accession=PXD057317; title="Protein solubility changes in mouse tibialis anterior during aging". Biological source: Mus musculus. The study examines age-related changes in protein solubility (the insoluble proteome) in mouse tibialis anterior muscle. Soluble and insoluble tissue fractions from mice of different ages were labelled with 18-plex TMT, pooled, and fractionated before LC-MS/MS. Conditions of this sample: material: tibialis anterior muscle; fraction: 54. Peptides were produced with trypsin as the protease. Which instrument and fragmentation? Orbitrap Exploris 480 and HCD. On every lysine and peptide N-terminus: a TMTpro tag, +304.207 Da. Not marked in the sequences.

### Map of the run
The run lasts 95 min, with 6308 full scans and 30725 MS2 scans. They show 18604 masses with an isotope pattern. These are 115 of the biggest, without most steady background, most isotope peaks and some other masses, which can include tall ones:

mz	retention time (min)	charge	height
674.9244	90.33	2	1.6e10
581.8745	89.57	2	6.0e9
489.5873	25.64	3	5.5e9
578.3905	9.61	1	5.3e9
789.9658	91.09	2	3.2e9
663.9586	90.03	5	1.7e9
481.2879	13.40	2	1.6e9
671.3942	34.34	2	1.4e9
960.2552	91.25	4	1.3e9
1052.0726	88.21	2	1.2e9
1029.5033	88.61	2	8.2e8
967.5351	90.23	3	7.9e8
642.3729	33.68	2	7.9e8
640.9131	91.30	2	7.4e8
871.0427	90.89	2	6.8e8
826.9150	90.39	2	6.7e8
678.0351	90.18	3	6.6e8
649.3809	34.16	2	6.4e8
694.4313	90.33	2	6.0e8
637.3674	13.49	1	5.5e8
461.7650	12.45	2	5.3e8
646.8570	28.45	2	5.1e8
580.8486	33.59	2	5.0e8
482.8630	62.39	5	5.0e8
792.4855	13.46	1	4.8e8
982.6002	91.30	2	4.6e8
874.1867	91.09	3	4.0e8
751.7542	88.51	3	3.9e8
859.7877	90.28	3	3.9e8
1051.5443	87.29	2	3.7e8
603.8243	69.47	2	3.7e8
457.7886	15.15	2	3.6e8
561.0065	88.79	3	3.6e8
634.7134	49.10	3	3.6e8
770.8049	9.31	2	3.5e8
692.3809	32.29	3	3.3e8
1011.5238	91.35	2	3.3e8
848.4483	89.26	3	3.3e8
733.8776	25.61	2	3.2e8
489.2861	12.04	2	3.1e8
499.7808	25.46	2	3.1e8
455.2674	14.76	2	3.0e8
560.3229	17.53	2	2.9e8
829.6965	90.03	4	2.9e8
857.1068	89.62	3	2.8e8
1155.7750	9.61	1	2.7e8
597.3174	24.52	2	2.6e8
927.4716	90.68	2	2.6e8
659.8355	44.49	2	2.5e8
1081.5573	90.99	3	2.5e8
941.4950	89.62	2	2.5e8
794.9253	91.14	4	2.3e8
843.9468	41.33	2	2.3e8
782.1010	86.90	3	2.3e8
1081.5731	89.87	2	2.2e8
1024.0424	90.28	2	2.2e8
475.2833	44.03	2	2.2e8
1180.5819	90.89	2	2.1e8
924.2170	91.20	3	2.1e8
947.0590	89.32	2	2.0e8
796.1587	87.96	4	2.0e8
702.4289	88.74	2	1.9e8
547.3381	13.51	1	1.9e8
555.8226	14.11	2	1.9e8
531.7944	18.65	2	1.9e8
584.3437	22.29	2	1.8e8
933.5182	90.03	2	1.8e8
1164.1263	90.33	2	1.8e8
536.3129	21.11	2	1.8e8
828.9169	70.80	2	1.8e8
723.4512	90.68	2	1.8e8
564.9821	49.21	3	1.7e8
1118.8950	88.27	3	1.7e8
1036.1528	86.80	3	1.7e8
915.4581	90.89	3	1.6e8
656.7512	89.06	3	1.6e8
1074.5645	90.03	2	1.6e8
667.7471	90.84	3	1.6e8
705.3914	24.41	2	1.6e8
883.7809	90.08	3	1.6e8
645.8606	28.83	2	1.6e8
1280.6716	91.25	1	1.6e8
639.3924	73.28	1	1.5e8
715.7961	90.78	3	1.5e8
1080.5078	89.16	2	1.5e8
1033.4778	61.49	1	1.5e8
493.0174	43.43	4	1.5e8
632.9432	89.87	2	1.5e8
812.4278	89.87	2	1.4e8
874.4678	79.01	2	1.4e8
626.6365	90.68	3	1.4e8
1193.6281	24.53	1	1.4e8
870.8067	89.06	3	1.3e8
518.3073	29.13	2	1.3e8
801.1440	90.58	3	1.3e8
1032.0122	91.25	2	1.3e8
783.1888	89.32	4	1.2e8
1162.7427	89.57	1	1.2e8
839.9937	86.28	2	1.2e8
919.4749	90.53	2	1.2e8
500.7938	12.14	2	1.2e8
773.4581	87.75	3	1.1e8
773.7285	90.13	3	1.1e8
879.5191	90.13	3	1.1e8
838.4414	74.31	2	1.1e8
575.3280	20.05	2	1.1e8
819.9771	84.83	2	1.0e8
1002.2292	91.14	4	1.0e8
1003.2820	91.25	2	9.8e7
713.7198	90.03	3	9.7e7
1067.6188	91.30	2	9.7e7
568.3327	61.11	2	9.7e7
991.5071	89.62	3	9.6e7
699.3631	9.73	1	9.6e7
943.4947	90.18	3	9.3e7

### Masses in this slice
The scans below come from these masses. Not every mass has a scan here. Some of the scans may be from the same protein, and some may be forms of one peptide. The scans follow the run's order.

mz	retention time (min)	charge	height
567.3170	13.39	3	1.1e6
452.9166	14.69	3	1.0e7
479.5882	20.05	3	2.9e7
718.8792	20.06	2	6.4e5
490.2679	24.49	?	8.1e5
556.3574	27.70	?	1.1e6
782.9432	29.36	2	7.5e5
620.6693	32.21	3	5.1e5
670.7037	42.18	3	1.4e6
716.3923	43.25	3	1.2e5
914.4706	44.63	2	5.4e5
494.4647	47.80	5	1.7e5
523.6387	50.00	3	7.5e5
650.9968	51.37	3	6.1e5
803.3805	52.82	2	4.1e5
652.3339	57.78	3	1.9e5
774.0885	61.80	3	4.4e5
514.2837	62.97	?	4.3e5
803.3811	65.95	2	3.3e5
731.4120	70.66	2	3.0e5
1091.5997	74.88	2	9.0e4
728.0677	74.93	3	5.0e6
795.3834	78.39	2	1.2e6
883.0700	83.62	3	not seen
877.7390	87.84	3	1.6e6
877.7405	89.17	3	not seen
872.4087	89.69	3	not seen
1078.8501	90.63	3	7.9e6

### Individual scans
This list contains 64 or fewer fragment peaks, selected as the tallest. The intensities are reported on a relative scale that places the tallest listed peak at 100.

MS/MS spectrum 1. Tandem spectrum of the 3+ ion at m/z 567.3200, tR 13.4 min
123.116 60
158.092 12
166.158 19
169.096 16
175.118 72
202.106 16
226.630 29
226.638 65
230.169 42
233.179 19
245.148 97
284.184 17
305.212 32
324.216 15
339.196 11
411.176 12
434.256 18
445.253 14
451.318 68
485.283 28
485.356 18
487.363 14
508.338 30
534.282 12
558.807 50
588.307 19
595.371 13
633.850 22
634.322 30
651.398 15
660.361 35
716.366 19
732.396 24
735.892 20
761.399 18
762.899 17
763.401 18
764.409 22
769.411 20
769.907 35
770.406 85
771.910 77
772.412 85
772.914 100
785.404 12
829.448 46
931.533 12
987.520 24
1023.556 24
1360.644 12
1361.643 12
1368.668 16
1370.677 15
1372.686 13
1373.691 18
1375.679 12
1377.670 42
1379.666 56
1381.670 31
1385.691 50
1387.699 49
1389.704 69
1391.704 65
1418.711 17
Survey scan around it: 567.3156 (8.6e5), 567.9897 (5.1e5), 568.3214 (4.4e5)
Peptide: ESRPSSTAEK, probability 90%
Fragment ions: y_1 (451.318) | b_3-NH3 (660.361) | whole tag (305.212) | y_7 (1023.556) | y_9++ (633.850) | b_1 (434.256) | y_3 (651.398) | b_3++ (339.196)

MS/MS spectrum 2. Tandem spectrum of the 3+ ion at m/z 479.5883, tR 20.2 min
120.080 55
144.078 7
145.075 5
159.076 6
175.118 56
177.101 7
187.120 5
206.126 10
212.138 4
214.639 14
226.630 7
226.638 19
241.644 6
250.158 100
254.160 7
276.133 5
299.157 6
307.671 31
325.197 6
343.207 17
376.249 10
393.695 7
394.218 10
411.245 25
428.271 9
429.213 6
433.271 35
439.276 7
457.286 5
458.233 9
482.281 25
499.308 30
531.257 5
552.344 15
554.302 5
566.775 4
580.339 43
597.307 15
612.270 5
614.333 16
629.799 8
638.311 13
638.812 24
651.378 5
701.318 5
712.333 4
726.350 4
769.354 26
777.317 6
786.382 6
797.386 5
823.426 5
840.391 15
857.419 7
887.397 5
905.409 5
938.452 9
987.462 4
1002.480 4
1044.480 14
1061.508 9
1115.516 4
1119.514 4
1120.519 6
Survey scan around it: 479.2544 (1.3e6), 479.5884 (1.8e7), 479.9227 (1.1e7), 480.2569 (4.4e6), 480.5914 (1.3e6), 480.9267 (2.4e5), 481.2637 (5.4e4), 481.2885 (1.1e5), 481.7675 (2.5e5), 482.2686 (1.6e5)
Peptide: AGFYFDGISR, probability 90%
Fragment ions: y_1 (175.118) | Imm-F (120.080) | b_3 (580.339) | b_2 (433.271) | y_7-NH3 (840.391) | a_3 (552.344) | b_1 (376.249) | y_9 (1061.508) | y_7 (857.419) | y_7++ (429.213) | y_9++ (531.257)

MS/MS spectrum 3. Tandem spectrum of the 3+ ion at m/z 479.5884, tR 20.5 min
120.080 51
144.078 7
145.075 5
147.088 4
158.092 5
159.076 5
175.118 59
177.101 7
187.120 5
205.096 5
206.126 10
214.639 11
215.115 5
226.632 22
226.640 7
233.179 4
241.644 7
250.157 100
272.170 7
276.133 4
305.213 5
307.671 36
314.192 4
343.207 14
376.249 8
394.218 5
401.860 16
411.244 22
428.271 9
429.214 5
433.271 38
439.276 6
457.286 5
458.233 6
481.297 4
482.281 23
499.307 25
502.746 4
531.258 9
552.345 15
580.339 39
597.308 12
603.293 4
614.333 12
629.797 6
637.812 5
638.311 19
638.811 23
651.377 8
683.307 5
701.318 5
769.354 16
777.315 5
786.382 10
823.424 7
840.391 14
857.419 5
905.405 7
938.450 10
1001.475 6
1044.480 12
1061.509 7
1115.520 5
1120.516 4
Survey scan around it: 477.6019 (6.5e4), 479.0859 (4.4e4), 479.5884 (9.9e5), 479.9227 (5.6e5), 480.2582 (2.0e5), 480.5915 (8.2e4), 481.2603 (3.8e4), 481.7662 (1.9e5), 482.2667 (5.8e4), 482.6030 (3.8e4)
Same precursor as scan 2 and at about the same time. Shared peaks include scan 2's b_1, b_2, b_3, y_1, y_7, y_7++, y_9 and y_9++.
Peptide: AGFYFDGISR, probability 90%
Fragment ions: y_1 (175.118) | Imm-F (120.080) | b_3 (580.339) | b_2 (433.271) | a_3 (552.345) | y_7-NH3 (840.391) | y_9++ (531.258) | b_1 (376.249) | y_9 (1061.509) | y_7 (857.419) | whole tag (305.213) | y_7++ (429.214) | y_1-NH3 (158.092) | y_8++ (502.746)

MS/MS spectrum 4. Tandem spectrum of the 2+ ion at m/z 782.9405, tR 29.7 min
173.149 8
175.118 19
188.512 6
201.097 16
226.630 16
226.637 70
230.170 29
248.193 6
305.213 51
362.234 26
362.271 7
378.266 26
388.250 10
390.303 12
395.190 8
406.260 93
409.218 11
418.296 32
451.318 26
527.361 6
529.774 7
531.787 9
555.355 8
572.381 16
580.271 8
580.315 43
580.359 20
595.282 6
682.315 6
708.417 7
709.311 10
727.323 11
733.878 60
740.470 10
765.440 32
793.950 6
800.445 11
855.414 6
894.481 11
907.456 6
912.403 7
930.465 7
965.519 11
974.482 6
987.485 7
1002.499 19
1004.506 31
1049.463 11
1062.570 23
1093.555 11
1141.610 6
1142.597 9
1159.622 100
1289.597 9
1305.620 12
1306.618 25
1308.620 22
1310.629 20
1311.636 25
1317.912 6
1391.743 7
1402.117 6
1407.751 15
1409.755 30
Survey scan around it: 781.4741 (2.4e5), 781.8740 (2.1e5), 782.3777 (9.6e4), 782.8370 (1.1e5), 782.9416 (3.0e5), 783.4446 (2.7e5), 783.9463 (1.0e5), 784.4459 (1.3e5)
Peptide: TPPAEGQEK, probability 99%
Fragment ions: y_8 (1159.622) | b_1 (406.260) | whole tag (305.213) | y_8++ (580.315) | y_4 (765.440) | a_1 (378.266) | y_1 (451.318) | y_7 (1062.570) | y_2 (580.359) | y_6 (965.519) | b_5 (800.445) | y_5 (894.481) | y_8-NH3 (1142.597) | y_7++ (531.787) | int PPAE (395.190) | int PPAEGQ (580.271) | y_3 (708.417) | y_8-H2O (1141.610)

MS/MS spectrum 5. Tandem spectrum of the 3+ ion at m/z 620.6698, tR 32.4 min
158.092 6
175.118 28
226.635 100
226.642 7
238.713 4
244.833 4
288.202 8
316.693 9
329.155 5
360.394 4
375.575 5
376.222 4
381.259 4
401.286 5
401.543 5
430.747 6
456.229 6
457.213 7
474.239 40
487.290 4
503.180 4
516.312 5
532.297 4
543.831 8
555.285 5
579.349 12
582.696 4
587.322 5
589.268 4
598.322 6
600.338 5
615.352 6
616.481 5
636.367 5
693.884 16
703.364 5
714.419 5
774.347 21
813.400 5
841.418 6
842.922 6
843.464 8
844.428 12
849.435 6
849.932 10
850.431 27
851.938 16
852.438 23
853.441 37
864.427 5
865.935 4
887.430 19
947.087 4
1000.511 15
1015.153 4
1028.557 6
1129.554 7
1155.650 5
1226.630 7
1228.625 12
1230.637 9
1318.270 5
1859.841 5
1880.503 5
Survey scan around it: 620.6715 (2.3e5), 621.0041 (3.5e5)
Peptide: NGRVEIIANDQGNR, probability 99%
Fragment ions: y_4 (474.239) | y_1 (175.118) | y_7 (774.347) | y_8 (887.430) | b_10++ (693.884) | y_9 (1000.511) | y_11 (1228.625) | b_8++ (579.349) | b_3++ (316.693) | b_7++ (543.831) | y_10 (1129.554) | y_4-NH3 (457.213) | y_4-H2O (456.229) | y_1-NH3 (158.092) | b_5++ (430.747) | b_3-NH3 (615.352) | b_4-NH3 (714.419) | y_3-NH3 (329.155) | b_9++ (636.367) | b_6++ (487.290) | y_5 (589.268)

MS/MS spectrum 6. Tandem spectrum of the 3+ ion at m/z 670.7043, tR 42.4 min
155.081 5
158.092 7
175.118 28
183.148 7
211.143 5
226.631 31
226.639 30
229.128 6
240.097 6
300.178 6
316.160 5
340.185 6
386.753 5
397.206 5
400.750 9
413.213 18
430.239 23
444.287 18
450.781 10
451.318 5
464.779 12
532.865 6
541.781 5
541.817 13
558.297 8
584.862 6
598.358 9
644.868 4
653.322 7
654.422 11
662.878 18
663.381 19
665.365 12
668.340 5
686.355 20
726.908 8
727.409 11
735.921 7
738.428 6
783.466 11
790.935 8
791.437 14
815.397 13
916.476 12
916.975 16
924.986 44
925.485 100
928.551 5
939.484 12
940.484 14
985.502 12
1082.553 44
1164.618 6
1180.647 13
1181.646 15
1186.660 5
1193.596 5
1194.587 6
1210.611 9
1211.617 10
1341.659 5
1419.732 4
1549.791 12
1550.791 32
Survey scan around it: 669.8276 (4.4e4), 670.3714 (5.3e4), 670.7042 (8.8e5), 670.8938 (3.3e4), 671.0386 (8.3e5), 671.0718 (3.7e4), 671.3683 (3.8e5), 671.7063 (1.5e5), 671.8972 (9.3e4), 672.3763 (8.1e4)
Peptide: RPLEQPGLEQQPSAR, probability 99%
Fragment ions: y_10 (1082.553) | y_1 (175.118) | y_4 (430.239) | y_6 (686.355) | b_9++ iso1 (663.381) | y_4-NH3 (413.213) | b_9++ (662.878) | b_11++ iso1 (791.437) | y_7 (815.397) | b_7++ (541.817) | b_5++ (464.779) | y_9 (985.502) | y_14 (1549.791) | b_10++ iso1 (727.409) | b_3-NH3 (654.422) | b_4-NH3 (783.466) | y_11 iso1 (1211.617) | b_8++ (598.358) | y_11 (1210.611) | b_4++ (400.750) | y_5 (558.297) | b_10++ (726.908) | b_11++ (790.935) | int PGLEQQ (653.322) | y_1-NH3 (158.092) | int PLE (340.185) | y_2-NH3 (229.128) | y_11-NH3 iso1 (1194.587) | b_5 (928.551) | int PGLE (397.206) | y_11-NH3 (1193.596) | y_3-NH3 (316.160) | y_6-H2O (668.340) | y_10++ (541.781)

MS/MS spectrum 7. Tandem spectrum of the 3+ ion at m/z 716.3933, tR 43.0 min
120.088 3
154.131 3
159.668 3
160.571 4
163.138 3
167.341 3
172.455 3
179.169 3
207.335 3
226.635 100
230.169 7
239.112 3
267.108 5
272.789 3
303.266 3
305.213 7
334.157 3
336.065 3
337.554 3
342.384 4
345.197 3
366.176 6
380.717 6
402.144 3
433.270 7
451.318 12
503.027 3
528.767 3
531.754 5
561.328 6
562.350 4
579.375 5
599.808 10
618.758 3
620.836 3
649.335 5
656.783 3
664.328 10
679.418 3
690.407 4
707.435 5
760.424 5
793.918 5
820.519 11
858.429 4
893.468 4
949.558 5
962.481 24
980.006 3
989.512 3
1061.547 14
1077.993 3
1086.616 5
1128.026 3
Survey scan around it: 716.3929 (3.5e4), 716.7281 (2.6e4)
Peptide: QQQASDVHELQQK, probability 99%
Fragment ions: b_6 (962.481) | b_7 (1061.547) | y_1 (451.318) | y_4 (820.519) | b_8++ (599.808) | b_9++ (664.328) | b_1 (433.270) | whole tag (305.213) | int VHE (366.176) | b_2 (561.328) | y_5 (949.558) | y_2 (579.375) | y_3 (707.435) | y_11++ (793.918) | b_4 (760.424) | y_6 (1086.616) | y_2-NH3 (562.350) | y_3-NH3 (690.407)

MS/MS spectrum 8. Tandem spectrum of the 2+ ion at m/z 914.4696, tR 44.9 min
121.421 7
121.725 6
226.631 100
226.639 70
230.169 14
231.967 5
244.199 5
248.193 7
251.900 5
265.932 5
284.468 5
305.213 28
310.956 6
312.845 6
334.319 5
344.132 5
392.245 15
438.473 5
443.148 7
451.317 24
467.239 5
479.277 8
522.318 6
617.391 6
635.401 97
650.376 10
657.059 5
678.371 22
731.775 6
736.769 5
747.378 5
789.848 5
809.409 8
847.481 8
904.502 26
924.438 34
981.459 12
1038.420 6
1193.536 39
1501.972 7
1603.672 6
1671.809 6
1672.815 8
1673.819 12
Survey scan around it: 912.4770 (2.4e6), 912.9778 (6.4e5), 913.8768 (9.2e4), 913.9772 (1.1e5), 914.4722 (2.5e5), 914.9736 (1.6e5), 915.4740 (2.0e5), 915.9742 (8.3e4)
Peptide: SSAQMDGPDPSK, probability 99%
Fragment ions: y_3 (635.401) | b_9 (1193.536) | b_6 (924.438) | whole tag (305.213) | y_6 (904.502) | y_1 (451.317) | b_4 (678.371) | b_1 (392.245) | b_7 (981.459) | a_4 (650.376) | y_5 (847.481) | b_2 (479.277) | b_5 (809.409) | y_3-H2O (617.391) | a_3 (522.318)

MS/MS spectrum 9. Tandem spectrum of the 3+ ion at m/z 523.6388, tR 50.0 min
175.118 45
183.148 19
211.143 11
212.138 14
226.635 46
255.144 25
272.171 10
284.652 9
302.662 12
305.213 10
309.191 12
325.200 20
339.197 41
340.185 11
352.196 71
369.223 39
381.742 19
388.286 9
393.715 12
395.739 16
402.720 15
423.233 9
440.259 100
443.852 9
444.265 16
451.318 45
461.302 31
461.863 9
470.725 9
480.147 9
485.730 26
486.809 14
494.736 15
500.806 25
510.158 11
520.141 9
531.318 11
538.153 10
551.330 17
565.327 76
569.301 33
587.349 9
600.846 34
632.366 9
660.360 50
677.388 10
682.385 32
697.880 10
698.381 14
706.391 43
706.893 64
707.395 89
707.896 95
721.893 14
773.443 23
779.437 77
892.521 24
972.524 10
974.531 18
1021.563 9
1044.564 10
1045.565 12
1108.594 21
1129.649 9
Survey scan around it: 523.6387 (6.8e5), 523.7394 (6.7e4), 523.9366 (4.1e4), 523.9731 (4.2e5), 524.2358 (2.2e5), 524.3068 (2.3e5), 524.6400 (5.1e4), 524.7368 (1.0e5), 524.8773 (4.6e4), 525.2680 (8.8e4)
Peptide: RSELPLEAPPR, probability 99%
Fragment ions: y_4 (440.259) | y_7 (779.437) | b_7++ (565.327) | y_3-NH3 (352.196) | b_3-NH3 (660.360) | y_1 (175.118) | b_3++ (339.197) | y_3 (369.223) | b_8++ (600.846) | y_5 (569.301) | y_6 (682.385) | b_6++ (500.806) | y_2-NH3 (255.144) | y_8 (892.521) | b_4-NH3 (773.443) | y_10 (1108.594) | int LP-CO (183.148) | b_5++ (444.265) | b_4++ (395.739) | int LP (211.143) | b_2-NH3 (531.318) | int ELP (340.185) | whole tag (305.213) | y_2 (272.171) | b_3 (677.388) | y_9 (1021.563) | b_7 (1129.649) | y_4-NH3 (423.233)

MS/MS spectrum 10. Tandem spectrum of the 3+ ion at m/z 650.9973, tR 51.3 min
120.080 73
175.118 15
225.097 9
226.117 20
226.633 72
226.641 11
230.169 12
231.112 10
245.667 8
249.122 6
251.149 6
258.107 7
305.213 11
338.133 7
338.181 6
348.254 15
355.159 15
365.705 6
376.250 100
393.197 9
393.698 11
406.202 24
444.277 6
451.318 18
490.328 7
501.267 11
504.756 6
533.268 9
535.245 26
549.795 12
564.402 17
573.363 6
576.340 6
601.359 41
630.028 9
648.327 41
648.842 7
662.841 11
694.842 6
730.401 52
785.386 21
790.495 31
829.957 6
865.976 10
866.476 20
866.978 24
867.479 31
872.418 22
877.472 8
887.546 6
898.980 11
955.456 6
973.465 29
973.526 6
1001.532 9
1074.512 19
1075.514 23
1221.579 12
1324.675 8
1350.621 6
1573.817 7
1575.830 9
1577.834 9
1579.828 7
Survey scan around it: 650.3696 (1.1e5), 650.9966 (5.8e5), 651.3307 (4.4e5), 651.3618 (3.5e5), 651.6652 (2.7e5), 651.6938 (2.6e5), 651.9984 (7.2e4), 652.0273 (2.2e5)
Peptide: APQEFTTSHLESGSR, probability 99%
Fragment ions: b_1 (376.250) | Imm-F (120.080) | b_4 (730.401) | y_6 (648.327) | b_3 (601.359) | y_9 (973.465) | y_5 (535.245) | y_4 (406.202) | y_10 iso1 (1075.514) | y_8 (872.418) | y_7 (785.386) | int PQ (226.117) | y_10 (1074.512) | a_1 (348.254) | int PQE (355.159) | y_1 (175.118) | y_11 (1221.579) | whole tag (305.213) | int FT-H2O (231.112) | y_7++ (393.197) | int SH (225.097) | b_5 (877.472) | int QE (258.107) | a_3 (573.363) | int HL (251.149) | y_12 (1350.621) | int FT (249.122) | y_9-H2O (955.456) | int SHL (338.181)

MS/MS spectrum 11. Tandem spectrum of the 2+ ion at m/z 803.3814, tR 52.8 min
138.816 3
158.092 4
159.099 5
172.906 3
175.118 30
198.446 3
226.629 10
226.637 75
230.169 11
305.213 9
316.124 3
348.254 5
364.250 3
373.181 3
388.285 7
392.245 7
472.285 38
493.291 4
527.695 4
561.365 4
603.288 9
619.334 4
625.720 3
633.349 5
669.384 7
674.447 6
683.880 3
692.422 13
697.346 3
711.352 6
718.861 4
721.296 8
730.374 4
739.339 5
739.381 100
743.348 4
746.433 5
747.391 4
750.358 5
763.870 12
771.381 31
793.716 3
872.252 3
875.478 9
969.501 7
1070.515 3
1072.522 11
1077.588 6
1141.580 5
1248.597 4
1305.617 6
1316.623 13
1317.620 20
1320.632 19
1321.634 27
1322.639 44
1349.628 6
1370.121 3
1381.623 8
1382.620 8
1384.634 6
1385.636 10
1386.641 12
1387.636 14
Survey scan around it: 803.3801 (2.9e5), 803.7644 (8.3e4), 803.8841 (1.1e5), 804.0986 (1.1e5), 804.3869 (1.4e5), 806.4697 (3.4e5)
Peptide: STGM[+15.9949]IEMVM[+15.9949]DR, probability 70% / STGM[+15.9949]IEM[+15.9949]VMDR, probability 15%
Same sequence; the site is what is uncertain.
Fragment ions for the first candidate: precursor-CH4SO++ (771.381) | y_1 (175.118) | b_9 iso1 (1317.620) | b_9 (1316.623) | whole tag (305.213) | b_6-CH4SO (875.478) | y_5-CH4SO (603.288) | b_1 (392.245) | b_4-CH4SO (633.349) | b_5-CH4SO (746.433) | y_1-NH3 (158.092) | b_2 (493.291) | y_3-CH4SO (373.181) | b_4 (697.346) | b_7 (1070.515) | a_1 (364.250)
Probable second peptide in the scan: DGAAQSAKPASETDPLSR, 3+, precursor 803.76. Ions: y_4 (472.285) | b_4 (619.334) | b_5 (747.391) | y_10 (1072.522)

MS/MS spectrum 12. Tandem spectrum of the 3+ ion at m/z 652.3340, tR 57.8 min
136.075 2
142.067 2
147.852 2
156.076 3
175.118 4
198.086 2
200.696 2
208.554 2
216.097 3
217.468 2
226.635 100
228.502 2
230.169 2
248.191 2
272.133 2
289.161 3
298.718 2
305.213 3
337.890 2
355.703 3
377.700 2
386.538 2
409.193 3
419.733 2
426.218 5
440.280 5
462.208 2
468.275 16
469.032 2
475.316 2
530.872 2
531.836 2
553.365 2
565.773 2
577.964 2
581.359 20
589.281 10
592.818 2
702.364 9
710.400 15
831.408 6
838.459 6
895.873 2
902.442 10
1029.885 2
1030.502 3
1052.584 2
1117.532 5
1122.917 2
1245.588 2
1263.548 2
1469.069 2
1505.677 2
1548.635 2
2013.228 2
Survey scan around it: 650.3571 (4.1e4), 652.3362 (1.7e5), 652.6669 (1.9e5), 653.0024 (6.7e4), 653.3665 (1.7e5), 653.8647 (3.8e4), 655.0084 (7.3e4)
Peptide: YIEQSQAEIYHNR, probability 99%
Fragment ions: b_2 (581.359) | b_1 (468.275) | b_3 (710.400) | y_4 (589.281) | y_7 (902.442) | y_5 (702.364) | y_6 (831.408) | b_4 (838.459) | a_1 (440.280) | y_3 (426.218) | y_9 (1117.532) | y_1 (175.118) | y_2 (289.161) | y_3-NH3 (409.193) | int QS (216.097) | whole tag (305.213) | y_8 (1030.502) | int QS-H2O (198.086) | y_10 (1245.588) | a_2 (553.365) | y_2-NH3 (272.133) | Imm-Y (136.075)

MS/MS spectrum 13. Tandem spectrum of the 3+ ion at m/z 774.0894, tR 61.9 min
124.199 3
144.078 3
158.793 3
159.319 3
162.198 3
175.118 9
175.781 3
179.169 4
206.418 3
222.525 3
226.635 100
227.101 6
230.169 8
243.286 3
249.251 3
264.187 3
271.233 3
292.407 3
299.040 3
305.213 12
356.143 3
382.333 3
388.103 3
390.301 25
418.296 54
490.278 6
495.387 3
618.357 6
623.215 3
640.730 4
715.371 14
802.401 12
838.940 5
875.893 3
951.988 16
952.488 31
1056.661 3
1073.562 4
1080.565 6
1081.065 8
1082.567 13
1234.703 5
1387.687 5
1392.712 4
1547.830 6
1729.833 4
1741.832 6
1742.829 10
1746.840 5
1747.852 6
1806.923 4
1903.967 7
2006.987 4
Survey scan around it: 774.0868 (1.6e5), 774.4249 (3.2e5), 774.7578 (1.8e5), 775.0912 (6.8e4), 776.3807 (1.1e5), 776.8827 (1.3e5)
Peptide: IPEEPTDKSPETVNR, probability 99%
Fragment ions: b_1 (418.296) | y_14++ iso1 (952.488) | a_1 (390.301) | y_14++ (951.988) | y_6 (715.371) | whole tag (305.213) | y_7 (802.401) | y_1 (175.118) | y_11 (1547.830) | y_8 (1234.703) | y_12++ (838.940) | int PEE (356.143)

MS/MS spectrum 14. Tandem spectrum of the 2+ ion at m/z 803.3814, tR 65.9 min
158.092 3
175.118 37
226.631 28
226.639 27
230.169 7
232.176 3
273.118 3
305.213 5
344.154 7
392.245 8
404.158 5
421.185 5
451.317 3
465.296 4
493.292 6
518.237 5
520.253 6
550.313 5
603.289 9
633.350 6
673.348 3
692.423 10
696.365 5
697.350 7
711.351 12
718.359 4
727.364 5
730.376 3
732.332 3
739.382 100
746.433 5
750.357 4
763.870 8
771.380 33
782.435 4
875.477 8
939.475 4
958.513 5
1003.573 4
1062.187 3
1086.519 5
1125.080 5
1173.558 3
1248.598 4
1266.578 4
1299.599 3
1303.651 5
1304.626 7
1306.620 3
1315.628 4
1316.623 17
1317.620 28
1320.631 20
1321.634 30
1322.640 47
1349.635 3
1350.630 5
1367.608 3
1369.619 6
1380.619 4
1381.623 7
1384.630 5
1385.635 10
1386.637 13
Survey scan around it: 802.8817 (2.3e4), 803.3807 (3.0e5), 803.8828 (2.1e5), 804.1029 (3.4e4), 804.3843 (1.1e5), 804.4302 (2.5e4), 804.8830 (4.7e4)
Peptide: STGM[+15.9949]IEM[+15.9949]VMDR, probability 99%
Fragment ions: y_1 (175.118) | precursor-CH4SO++ (771.380) | b_9 (1316.623) | y_5-CH4SO (603.289) | b_6-CH4SO (875.477) | b_1 (392.245) | b_4 (697.350) | b_2 (493.292) | b_4-CH4SO (633.350) | y_4 (520.253) | whole tag (305.213) | b_5-CH4SO (746.433) | y_3-NH3 (404.158) | b_3 (550.313) | y_3 (421.185) | b_6 (939.475) | a_2 (465.296) | y_1-NH3 (158.092) | y_6-CH4SO (732.332) | y_2-NH3 (273.118)

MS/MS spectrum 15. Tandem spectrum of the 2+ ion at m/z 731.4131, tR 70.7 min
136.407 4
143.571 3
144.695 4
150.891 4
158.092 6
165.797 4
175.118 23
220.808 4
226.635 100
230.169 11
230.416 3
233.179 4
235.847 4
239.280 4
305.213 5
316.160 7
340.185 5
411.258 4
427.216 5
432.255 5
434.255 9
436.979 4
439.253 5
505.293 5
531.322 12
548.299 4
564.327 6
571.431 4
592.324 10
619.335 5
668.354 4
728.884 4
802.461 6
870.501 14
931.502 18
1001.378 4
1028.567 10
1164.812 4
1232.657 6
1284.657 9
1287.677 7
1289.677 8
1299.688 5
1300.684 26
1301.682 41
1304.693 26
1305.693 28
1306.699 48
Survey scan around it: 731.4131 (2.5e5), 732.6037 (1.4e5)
Peptide: EASPLEVVGTR, probability 99%
Fragment ions: y_1 (175.118) | b_6 (931.502) | y_8 (870.501) | y_5 (531.322) | b_3 (592.324) | y_10 (1028.567) | b_1 (434.255) | y_3-NH3 (316.160) | a_3 (564.327) | b_5 (802.461) | y_1-NH3 (158.092) | y_4 (432.255) | int SPLE (427.216) | b_2 (505.293) | int PLEV (439.253) | whole tag (305.213) | int PLE (340.185)

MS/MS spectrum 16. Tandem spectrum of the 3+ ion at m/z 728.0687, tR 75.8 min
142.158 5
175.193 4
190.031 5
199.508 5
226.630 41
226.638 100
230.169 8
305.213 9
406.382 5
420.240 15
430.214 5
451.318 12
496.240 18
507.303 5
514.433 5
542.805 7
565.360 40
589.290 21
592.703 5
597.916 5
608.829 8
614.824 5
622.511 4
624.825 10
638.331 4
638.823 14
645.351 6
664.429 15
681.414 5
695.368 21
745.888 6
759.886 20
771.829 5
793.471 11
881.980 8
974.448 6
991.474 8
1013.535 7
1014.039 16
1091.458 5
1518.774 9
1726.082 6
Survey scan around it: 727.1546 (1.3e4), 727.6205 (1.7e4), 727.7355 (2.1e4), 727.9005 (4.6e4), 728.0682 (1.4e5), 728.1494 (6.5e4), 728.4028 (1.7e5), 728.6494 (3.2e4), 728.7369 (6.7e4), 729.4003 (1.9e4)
Peptide: DDRGQDVSVLEVGGK, probability 99%
Fragment ions: y_3 (565.360) | b_10++ (695.368) | b_8++ (589.290) | b_11++ (759.886) | b_6++ (496.240) | y_4 (664.429) | b_1 (420.240) | b_9++ (638.823) | y_1 (451.318) | y_5 (793.471) | b_11 (1518.774) | whole tag (305.213) | y_14++ (881.980) | b_6 (991.474) | b_6-NH3 (974.448) | b_5-NH3++ (430.214)

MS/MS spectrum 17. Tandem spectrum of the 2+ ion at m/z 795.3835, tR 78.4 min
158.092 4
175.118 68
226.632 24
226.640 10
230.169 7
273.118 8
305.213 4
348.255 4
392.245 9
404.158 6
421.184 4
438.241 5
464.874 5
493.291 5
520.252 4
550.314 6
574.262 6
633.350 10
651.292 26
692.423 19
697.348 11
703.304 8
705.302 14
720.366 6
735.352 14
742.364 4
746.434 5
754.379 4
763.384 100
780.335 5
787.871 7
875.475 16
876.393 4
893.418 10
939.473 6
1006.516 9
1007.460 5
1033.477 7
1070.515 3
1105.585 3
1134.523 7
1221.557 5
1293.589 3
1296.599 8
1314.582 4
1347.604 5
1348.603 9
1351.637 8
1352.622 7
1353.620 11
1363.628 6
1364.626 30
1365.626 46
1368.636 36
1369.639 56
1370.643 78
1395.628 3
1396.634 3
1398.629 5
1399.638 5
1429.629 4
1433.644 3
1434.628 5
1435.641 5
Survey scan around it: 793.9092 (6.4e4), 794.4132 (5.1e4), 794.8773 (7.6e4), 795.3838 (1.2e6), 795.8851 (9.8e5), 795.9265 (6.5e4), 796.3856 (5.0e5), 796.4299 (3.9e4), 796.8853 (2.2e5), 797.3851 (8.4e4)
Relative to scan 14, the neutral mass is about 16.00 Da lighter. Recurring here: that scan's b_1, b_2, b_3, b_4, b_6, y_1, y_3 and y_4.
Peptide: STGM[+15.9949]IEMVMDR, probability 99%
Fragment ions: precursor-CH4SO++ (763.384) | y_1 (175.118) | y_5 (651.292) | b_6-CH4SO (875.475) | b_4 (697.348) | b_10-CH4SO iso2 (1353.620) | b_4-CH4SO (633.350) | y_7 (893.418) | b_7-CH4SO (1006.516) | b_1 (392.245) | b_10-CH4SO (1351.637) | y_2-NH3 (273.118) | b_10-CH4SO iso1 (1352.622) | y_9-CH4SO (1033.477) | y_10-CH4SO (1134.523) | y_3-NH3 (404.158) | b_3 (550.314) | b_6 (939.473) | b_5-CH4SO (746.434) | y_6 (780.335) | b_2 (493.291) | y_1-NH3 (158.092) | y_4 (520.252) | whole tag (305.213) | y_7-NH3 (876.393) | y_3 (421.184) | b_8-CH4SO (1105.585) | b_7 (1070.515)

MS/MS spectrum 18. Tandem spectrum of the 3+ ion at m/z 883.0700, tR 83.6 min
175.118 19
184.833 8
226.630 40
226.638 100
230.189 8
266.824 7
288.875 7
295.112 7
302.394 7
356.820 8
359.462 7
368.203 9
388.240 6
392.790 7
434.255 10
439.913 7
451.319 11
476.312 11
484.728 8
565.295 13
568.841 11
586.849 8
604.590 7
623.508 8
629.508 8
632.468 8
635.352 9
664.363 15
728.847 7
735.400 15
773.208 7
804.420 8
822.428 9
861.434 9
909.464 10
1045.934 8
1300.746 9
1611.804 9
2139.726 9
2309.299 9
Peptide: EMVASSQEM[+15.9949]GQDFDHVTM[+15.9949]LR, probability 90%
Fragment ions: y_1 (175.118) | b_3 (664.363) | b_4 (735.400) | b_2 (565.295) | b_1 (434.255) | b_6 (909.464) | b_5 (822.428) | y_5 (635.352) | b_5-H2O (804.420)

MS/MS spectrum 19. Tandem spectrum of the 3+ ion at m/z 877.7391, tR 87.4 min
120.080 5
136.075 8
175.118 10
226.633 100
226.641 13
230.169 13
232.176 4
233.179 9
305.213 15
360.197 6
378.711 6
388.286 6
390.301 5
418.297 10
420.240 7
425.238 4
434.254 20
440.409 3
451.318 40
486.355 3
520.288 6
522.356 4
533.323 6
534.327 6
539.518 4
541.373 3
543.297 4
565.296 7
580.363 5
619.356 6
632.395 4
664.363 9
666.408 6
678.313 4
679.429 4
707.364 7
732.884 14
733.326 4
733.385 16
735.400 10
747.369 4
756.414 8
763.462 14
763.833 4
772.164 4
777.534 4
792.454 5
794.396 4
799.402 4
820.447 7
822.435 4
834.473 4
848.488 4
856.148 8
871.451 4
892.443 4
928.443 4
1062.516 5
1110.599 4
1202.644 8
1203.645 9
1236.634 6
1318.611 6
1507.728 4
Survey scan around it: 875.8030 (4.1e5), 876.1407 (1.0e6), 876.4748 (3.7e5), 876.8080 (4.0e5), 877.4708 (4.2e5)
Compared with scan 18, the neutral mass is about 15.99 Da lighter. The peaks in common include scan 18's b_1, b_2, b_3, b_4, b_5 and y_1. Shifted by that mass: scan 18's y_5 to 619.356.
Peptide: EMVASSQEM[+15.9949]GQDFDHVTMLR, probability 99%
Fragment ions: b_1 (434.254) | whole tag (305.213) | y_1 (175.118) | b_4 (735.400) | b_3 (664.363) | y_6 (756.414) | b_2 (565.296) | y_5 (619.356) | y_11 (1318.611) | y_4 (520.288) | y_6++ (378.711) | Imm-F (120.080) | y_12++ (733.326) | b_5 (822.435)

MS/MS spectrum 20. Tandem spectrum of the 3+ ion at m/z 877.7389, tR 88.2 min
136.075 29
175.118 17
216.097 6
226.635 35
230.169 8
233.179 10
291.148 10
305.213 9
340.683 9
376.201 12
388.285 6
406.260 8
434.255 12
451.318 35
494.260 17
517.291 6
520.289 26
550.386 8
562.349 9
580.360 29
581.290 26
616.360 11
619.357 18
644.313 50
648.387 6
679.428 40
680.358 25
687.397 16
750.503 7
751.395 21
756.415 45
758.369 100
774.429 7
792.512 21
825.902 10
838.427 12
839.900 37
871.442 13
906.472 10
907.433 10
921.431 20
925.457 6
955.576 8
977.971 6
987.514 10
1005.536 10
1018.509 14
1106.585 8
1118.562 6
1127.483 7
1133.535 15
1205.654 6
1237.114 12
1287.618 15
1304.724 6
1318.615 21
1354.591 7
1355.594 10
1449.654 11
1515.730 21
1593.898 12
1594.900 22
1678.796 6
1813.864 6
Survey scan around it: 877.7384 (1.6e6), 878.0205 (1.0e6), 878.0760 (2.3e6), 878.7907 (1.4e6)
Same precursor as scan 19. A modification may sit on another residue here, which would move the fragments between the two sites. The peaks in common include that scan's b_1, y_1, y_4, y_5, y_6 and y_11.
Peptide: EM[+15.9949]VASSQEMGQDFDHVTMLR, probability 99%
Fragment ions: y_6 (756.415) | y_4 (520.289) | b_2 (581.290) | b_3 (680.358) | b_4 (751.395) | y_11 (1318.615) | y_5 (619.357) | y_1 (175.118) | b_4-CH4SO (687.397) | y_9 (1133.535) | y_8 (1018.509) | y_7 (871.442) | b_5 (838.427) | b_1 (434.255) | y_12 (1449.654) | b_3-CH4SO (616.360) | whole tag (305.213) | a_1 (406.260) | b_5-CH4SO (774.429) | b_2-CH4SO (517.291) | b_8-CH4SO (1118.562) | b_6 (925.457)
Probable second peptide in the scan: TLEEEVTVVK, 2+, precursor 878.02. Ions: y_1 (451.318) | y_2 (550.386) | b_3 (648.387) | y_4 (750.503) | b_5 (906.472) | b_6 (1005.536) | b_7 (1106.585) | b_8 (1205.654) | b_9 (1304.724)

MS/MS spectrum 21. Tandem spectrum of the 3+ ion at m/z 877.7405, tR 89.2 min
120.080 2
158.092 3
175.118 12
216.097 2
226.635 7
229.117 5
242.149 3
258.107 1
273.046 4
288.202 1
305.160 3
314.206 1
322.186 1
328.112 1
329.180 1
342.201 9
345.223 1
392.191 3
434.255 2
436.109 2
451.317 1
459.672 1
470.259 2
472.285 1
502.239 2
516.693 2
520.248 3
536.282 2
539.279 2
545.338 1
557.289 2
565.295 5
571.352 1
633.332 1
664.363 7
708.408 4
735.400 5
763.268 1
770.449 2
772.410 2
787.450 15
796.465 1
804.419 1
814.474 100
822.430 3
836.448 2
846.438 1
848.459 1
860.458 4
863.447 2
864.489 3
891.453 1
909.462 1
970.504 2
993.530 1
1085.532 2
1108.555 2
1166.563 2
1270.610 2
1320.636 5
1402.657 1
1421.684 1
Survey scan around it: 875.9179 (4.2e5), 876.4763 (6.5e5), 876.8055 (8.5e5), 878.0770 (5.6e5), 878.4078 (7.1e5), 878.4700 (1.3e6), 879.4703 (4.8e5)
Same precursor as scan 19, but 2 min later. A modification may sit on another residue here, which would move the fragments between the two sites. Recurring here: scan 19's b_1, b_2, b_3, b_4, b_5 and y_1.
Peptide: EMVASSQEMGQDFDHVTM[+15.9949]LR, probability 98%
Fragment ions: y_1 (175.118) | b_3 (664.363) | b_4 (735.400) | b_2 (565.295) | y_6-CH4SO (708.408) | y_1-NH3 (158.092) | b_5 (822.430) | y_11-CH4SO (1270.610) | b_1 (434.255) | y_8-CH4SO (970.504) | y_9-CH4SO (1085.532) | y_4 (536.282) | y_6 (772.410) | Imm-F (120.080) | b_8 (1166.563) | y_4-CH4SO (472.285) | b_6-H2O (891.453) | y_5-CH4SO (571.352) | y_2 (288.202) | b_5-H2O (804.419) | b_6 (909.462)

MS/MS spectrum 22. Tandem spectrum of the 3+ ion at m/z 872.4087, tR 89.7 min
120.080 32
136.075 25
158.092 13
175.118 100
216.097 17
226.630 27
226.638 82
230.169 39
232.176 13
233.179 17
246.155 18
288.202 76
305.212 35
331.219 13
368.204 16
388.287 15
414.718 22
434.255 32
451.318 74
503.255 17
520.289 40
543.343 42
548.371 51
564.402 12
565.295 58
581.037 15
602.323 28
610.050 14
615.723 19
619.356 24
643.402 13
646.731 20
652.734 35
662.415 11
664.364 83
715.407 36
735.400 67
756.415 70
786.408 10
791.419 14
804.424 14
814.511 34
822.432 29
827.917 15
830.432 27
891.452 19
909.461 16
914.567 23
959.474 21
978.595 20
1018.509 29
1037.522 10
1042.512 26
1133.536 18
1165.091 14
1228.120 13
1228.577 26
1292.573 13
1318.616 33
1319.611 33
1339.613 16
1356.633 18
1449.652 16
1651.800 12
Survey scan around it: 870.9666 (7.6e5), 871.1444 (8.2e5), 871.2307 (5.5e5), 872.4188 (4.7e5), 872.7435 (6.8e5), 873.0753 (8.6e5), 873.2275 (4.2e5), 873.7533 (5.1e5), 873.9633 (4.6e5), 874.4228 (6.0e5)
Compared with scan 20, the neutral mass is about 15.99 Da lighter. The peaks in common include scan 20's y_1, y_4, y_5, y_6, y_8, y_9, y_11 and y_12. Shifted by that mass: scan 20's b_2 to 565.295, b_3 to 664.364, b_4 to 735.400, b_5 to 822.432, b_6 to 909.461.
Peptide: EMVASSQEMGQDFDHVTMLR, probability 99%
Fragment ions: y_1 (175.118) | b_3 (664.364) | y_2 (288.202) | y_6 (756.415) | b_4 (735.400) | b_2 (565.295) | y_4 (520.289) | whole tag (305.212) | y_11 iso1 (1319.611) | y_11 (1318.616) | b_1 (434.255) | Imm-F (120.080) | b_5 (822.432) | y_8 (1018.509) | y_5 (619.356) | b_6-H2O (891.452) | y_9 (1133.536) | int SQ (216.097) | b_6 (909.461) | y_12 (1449.652) | b_5-H2O (804.424) | y_1-NH3 (158.092) | b_7 (1037.522)

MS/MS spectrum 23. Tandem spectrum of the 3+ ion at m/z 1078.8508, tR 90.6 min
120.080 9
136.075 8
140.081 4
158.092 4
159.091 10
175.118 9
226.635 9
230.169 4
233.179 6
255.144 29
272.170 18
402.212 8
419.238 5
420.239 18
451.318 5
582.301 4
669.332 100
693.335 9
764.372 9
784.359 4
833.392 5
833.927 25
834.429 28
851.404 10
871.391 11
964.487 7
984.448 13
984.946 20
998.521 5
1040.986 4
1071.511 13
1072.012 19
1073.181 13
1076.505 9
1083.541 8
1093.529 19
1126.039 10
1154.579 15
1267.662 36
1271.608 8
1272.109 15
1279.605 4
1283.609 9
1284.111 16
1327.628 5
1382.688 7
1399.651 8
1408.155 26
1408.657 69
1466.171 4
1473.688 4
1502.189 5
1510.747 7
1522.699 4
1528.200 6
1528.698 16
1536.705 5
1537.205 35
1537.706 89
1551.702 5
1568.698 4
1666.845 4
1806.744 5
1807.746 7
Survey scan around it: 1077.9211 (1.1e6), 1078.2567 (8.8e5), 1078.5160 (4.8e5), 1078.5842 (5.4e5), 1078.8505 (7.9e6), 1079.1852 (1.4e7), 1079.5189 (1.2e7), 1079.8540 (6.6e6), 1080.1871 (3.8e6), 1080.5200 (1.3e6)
Peptide: DGSEASLEWSSDRQDIAVISDSYFPR, probability 99%
Fragment ions: y_5 (669.332) | b_23++ (1408.657) | y_11 (1267.662) | y_2-NH3 (255.144) | y_14++ iso1 (834.429) | y_25++ (1408.155) | y_14++ (833.927) | b_8 (1093.529) | y_18++ iso1 (1072.012) | b_1 (420.239) | y_2 (272.170) | b_21++ iso1 (1284.111) | y_10 (1154.579) | y_22++ iso1 (1272.109) | precursor-NH3+++ (1073.181) | y_18++ (1071.511) | y_7 (871.391) | b_18++ (1126.039) | b_6 (851.404) | Imm-W (159.091) | y_1 (175.118) | b_4 (693.335) | b_5 (764.372) | Imm-F (120.080) | b_21++ (1283.609) | b_17++ (1076.505) | Imm-Y (136.075) | y_22++ (1271.608) | y_3-NH3 (402.212) | y_9 (1083.541) | b_23-H2O++ (1399.651) | y_12 (1382.688) | b_7 (964.487) | y_13 (1510.747) | y_3 (419.238) | b_6-H2O (833.392) | b_12 (1568.698) | y_6 (784.359) | y_14 (1666.845) | y_4 (582.301) | b_24-NH3++ (1473.688) | b_16++ (1040.986) | b_9 (1279.605) | y_1-NH3 (158.092)

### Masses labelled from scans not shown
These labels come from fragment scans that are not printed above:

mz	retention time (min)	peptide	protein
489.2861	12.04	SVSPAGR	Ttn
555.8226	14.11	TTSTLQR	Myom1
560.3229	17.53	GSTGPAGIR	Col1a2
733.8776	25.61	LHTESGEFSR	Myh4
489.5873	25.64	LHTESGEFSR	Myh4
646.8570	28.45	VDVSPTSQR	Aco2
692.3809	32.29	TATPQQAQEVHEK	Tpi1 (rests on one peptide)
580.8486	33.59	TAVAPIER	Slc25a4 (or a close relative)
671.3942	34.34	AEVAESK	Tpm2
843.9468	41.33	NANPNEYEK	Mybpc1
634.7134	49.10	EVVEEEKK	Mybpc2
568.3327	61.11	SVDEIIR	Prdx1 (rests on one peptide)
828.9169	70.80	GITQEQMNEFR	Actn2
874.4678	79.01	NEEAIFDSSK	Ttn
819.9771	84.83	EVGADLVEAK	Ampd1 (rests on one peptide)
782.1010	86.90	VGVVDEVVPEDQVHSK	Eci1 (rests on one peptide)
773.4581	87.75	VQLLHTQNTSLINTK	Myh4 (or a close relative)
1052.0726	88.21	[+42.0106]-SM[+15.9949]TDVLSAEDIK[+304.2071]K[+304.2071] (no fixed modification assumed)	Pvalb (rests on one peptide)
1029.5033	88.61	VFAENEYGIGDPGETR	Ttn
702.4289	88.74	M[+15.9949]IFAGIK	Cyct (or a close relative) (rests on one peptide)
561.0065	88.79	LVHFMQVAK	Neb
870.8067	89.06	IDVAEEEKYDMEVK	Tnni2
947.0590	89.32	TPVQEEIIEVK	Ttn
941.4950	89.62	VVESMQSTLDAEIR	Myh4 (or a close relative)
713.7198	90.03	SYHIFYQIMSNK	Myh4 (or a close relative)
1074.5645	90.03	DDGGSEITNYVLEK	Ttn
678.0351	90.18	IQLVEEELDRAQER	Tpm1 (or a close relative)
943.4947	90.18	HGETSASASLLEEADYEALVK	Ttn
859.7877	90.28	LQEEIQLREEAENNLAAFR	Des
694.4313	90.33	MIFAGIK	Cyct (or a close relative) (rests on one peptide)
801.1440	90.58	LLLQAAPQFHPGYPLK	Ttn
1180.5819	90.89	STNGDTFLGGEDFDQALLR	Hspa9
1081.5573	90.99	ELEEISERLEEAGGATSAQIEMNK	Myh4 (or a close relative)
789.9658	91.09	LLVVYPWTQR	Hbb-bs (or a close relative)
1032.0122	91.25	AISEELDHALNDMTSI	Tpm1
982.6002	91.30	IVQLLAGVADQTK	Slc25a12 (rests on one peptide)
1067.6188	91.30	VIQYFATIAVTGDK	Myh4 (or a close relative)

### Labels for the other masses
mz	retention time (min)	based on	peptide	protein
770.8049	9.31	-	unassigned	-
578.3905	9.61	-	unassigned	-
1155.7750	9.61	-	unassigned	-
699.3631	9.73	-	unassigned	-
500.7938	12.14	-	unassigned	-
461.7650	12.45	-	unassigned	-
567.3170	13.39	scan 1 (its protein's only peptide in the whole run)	ESRPSSTAEK	Arhgef11 (rests on one peptide)
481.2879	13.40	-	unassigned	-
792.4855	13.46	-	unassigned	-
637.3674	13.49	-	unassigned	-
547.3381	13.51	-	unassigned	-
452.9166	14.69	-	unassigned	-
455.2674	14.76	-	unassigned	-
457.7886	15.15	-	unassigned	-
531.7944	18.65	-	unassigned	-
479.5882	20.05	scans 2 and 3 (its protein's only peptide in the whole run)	AGFYFDGISR	Fbln1 (rests on one peptide)
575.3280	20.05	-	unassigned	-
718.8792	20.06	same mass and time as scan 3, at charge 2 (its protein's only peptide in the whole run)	AGFYFDGISR	Fbln1 (rests on one peptide)
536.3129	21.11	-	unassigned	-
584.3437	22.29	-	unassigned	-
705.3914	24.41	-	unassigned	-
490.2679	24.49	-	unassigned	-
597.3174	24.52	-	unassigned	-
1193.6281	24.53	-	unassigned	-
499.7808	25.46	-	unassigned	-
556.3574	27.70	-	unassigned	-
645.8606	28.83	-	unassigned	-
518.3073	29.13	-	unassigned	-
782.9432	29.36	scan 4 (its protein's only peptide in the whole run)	TPPAEGQEK	Tsnax (rests on one peptide)
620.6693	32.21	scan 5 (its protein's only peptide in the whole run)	NGRVEIIANDQGNR	Hspa5 (rests on one peptide)
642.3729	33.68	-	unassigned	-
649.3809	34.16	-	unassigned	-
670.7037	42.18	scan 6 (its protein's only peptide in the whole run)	RPLEQPGLEQQPSAR	Sorbs3 (rests on one peptide)
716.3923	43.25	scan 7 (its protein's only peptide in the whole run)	QQQASDVHELQQK	Gcc2 (rests on one peptide)
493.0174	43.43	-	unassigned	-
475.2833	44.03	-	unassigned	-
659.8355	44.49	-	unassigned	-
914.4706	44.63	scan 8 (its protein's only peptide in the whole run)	SSAQMDGPDPSK	Nmnat3 (rests on one peptide)
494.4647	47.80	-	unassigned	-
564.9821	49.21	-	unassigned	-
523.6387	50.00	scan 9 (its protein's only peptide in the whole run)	RSELPLEAPPR	Reep1 (rests on one peptide)
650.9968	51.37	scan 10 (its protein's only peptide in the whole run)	APQEFTTSHLESGSR	Adpgk (rests on one peptide)
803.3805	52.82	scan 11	STGM[+15.9949]IEMVM[+15.9949]DR (site uncertain)	Myom2
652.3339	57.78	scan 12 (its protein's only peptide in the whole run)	YIEQSQAEIYHNR	Timmdc1 (rests on one peptide)
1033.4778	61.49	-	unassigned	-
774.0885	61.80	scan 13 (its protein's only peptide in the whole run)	IPEEPTDKSPETVNR	Mlip (rests on one peptide)
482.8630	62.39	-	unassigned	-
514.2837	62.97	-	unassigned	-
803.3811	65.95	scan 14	STGM[+15.9949]IEM[+15.9949]VMDR	Myom2
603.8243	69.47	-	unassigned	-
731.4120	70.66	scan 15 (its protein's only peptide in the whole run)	EASPLEVVGTR	Mast2 (rests on one peptide)
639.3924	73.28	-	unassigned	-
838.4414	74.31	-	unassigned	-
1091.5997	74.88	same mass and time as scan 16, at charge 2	DDRGQDVSVLEVGGK	Myom2
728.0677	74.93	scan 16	DDRGQDVSVLEVGGK	Myom2
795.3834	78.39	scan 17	STGM[+15.9949]IEMVMDR	Myom2
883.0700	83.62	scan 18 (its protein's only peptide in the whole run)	EMVASSQEM[+15.9949]GQDFDHVTM[+15.9949]LR	Sptb (rests on one peptide)
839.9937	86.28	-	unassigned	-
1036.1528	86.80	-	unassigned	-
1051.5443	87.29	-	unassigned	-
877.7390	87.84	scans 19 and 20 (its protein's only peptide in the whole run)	EM[+15.9949]VASSQEMGQDFDHVTMLR	Sptb (rests on one peptide)
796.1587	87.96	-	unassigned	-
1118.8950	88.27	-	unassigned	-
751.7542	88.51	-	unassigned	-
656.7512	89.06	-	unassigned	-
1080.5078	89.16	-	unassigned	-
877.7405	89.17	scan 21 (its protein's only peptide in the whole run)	EMVASSQEMGQDFDHVTM[+15.9949]LR	Sptb (rests on one peptide)
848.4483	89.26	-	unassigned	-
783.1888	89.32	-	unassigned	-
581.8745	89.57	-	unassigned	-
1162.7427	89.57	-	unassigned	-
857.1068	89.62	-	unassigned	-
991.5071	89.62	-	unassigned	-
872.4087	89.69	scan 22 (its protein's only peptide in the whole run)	EMVASSQEMGQDFDHVTMLR	Sptb (rests on one peptide)
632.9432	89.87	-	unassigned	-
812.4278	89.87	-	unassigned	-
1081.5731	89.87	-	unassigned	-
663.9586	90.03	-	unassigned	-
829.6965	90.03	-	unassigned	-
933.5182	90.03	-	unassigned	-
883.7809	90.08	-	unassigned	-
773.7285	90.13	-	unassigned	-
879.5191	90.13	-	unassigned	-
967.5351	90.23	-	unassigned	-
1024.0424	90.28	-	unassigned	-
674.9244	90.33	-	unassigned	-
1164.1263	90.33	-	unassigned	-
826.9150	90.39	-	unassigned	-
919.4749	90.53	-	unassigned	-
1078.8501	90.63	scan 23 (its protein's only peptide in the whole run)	DGSEASLEWSSDRQDIAVISDSYFPR	Lamc1 (rests on one peptide)
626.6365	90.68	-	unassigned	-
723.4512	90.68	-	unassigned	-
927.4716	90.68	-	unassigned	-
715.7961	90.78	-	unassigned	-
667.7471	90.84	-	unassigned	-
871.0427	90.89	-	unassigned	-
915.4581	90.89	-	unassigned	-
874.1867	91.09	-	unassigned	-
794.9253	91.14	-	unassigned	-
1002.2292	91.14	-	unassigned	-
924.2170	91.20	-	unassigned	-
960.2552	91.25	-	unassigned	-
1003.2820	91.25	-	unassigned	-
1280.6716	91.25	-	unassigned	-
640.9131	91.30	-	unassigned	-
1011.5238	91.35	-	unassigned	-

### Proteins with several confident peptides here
- Scans 11, 14, 16 and 17: 2 peptides of Myomesin 2 (Myom2, Q14BI5). These scans cover residues 1069-1079 and 1204-1218 of its 1463 residues.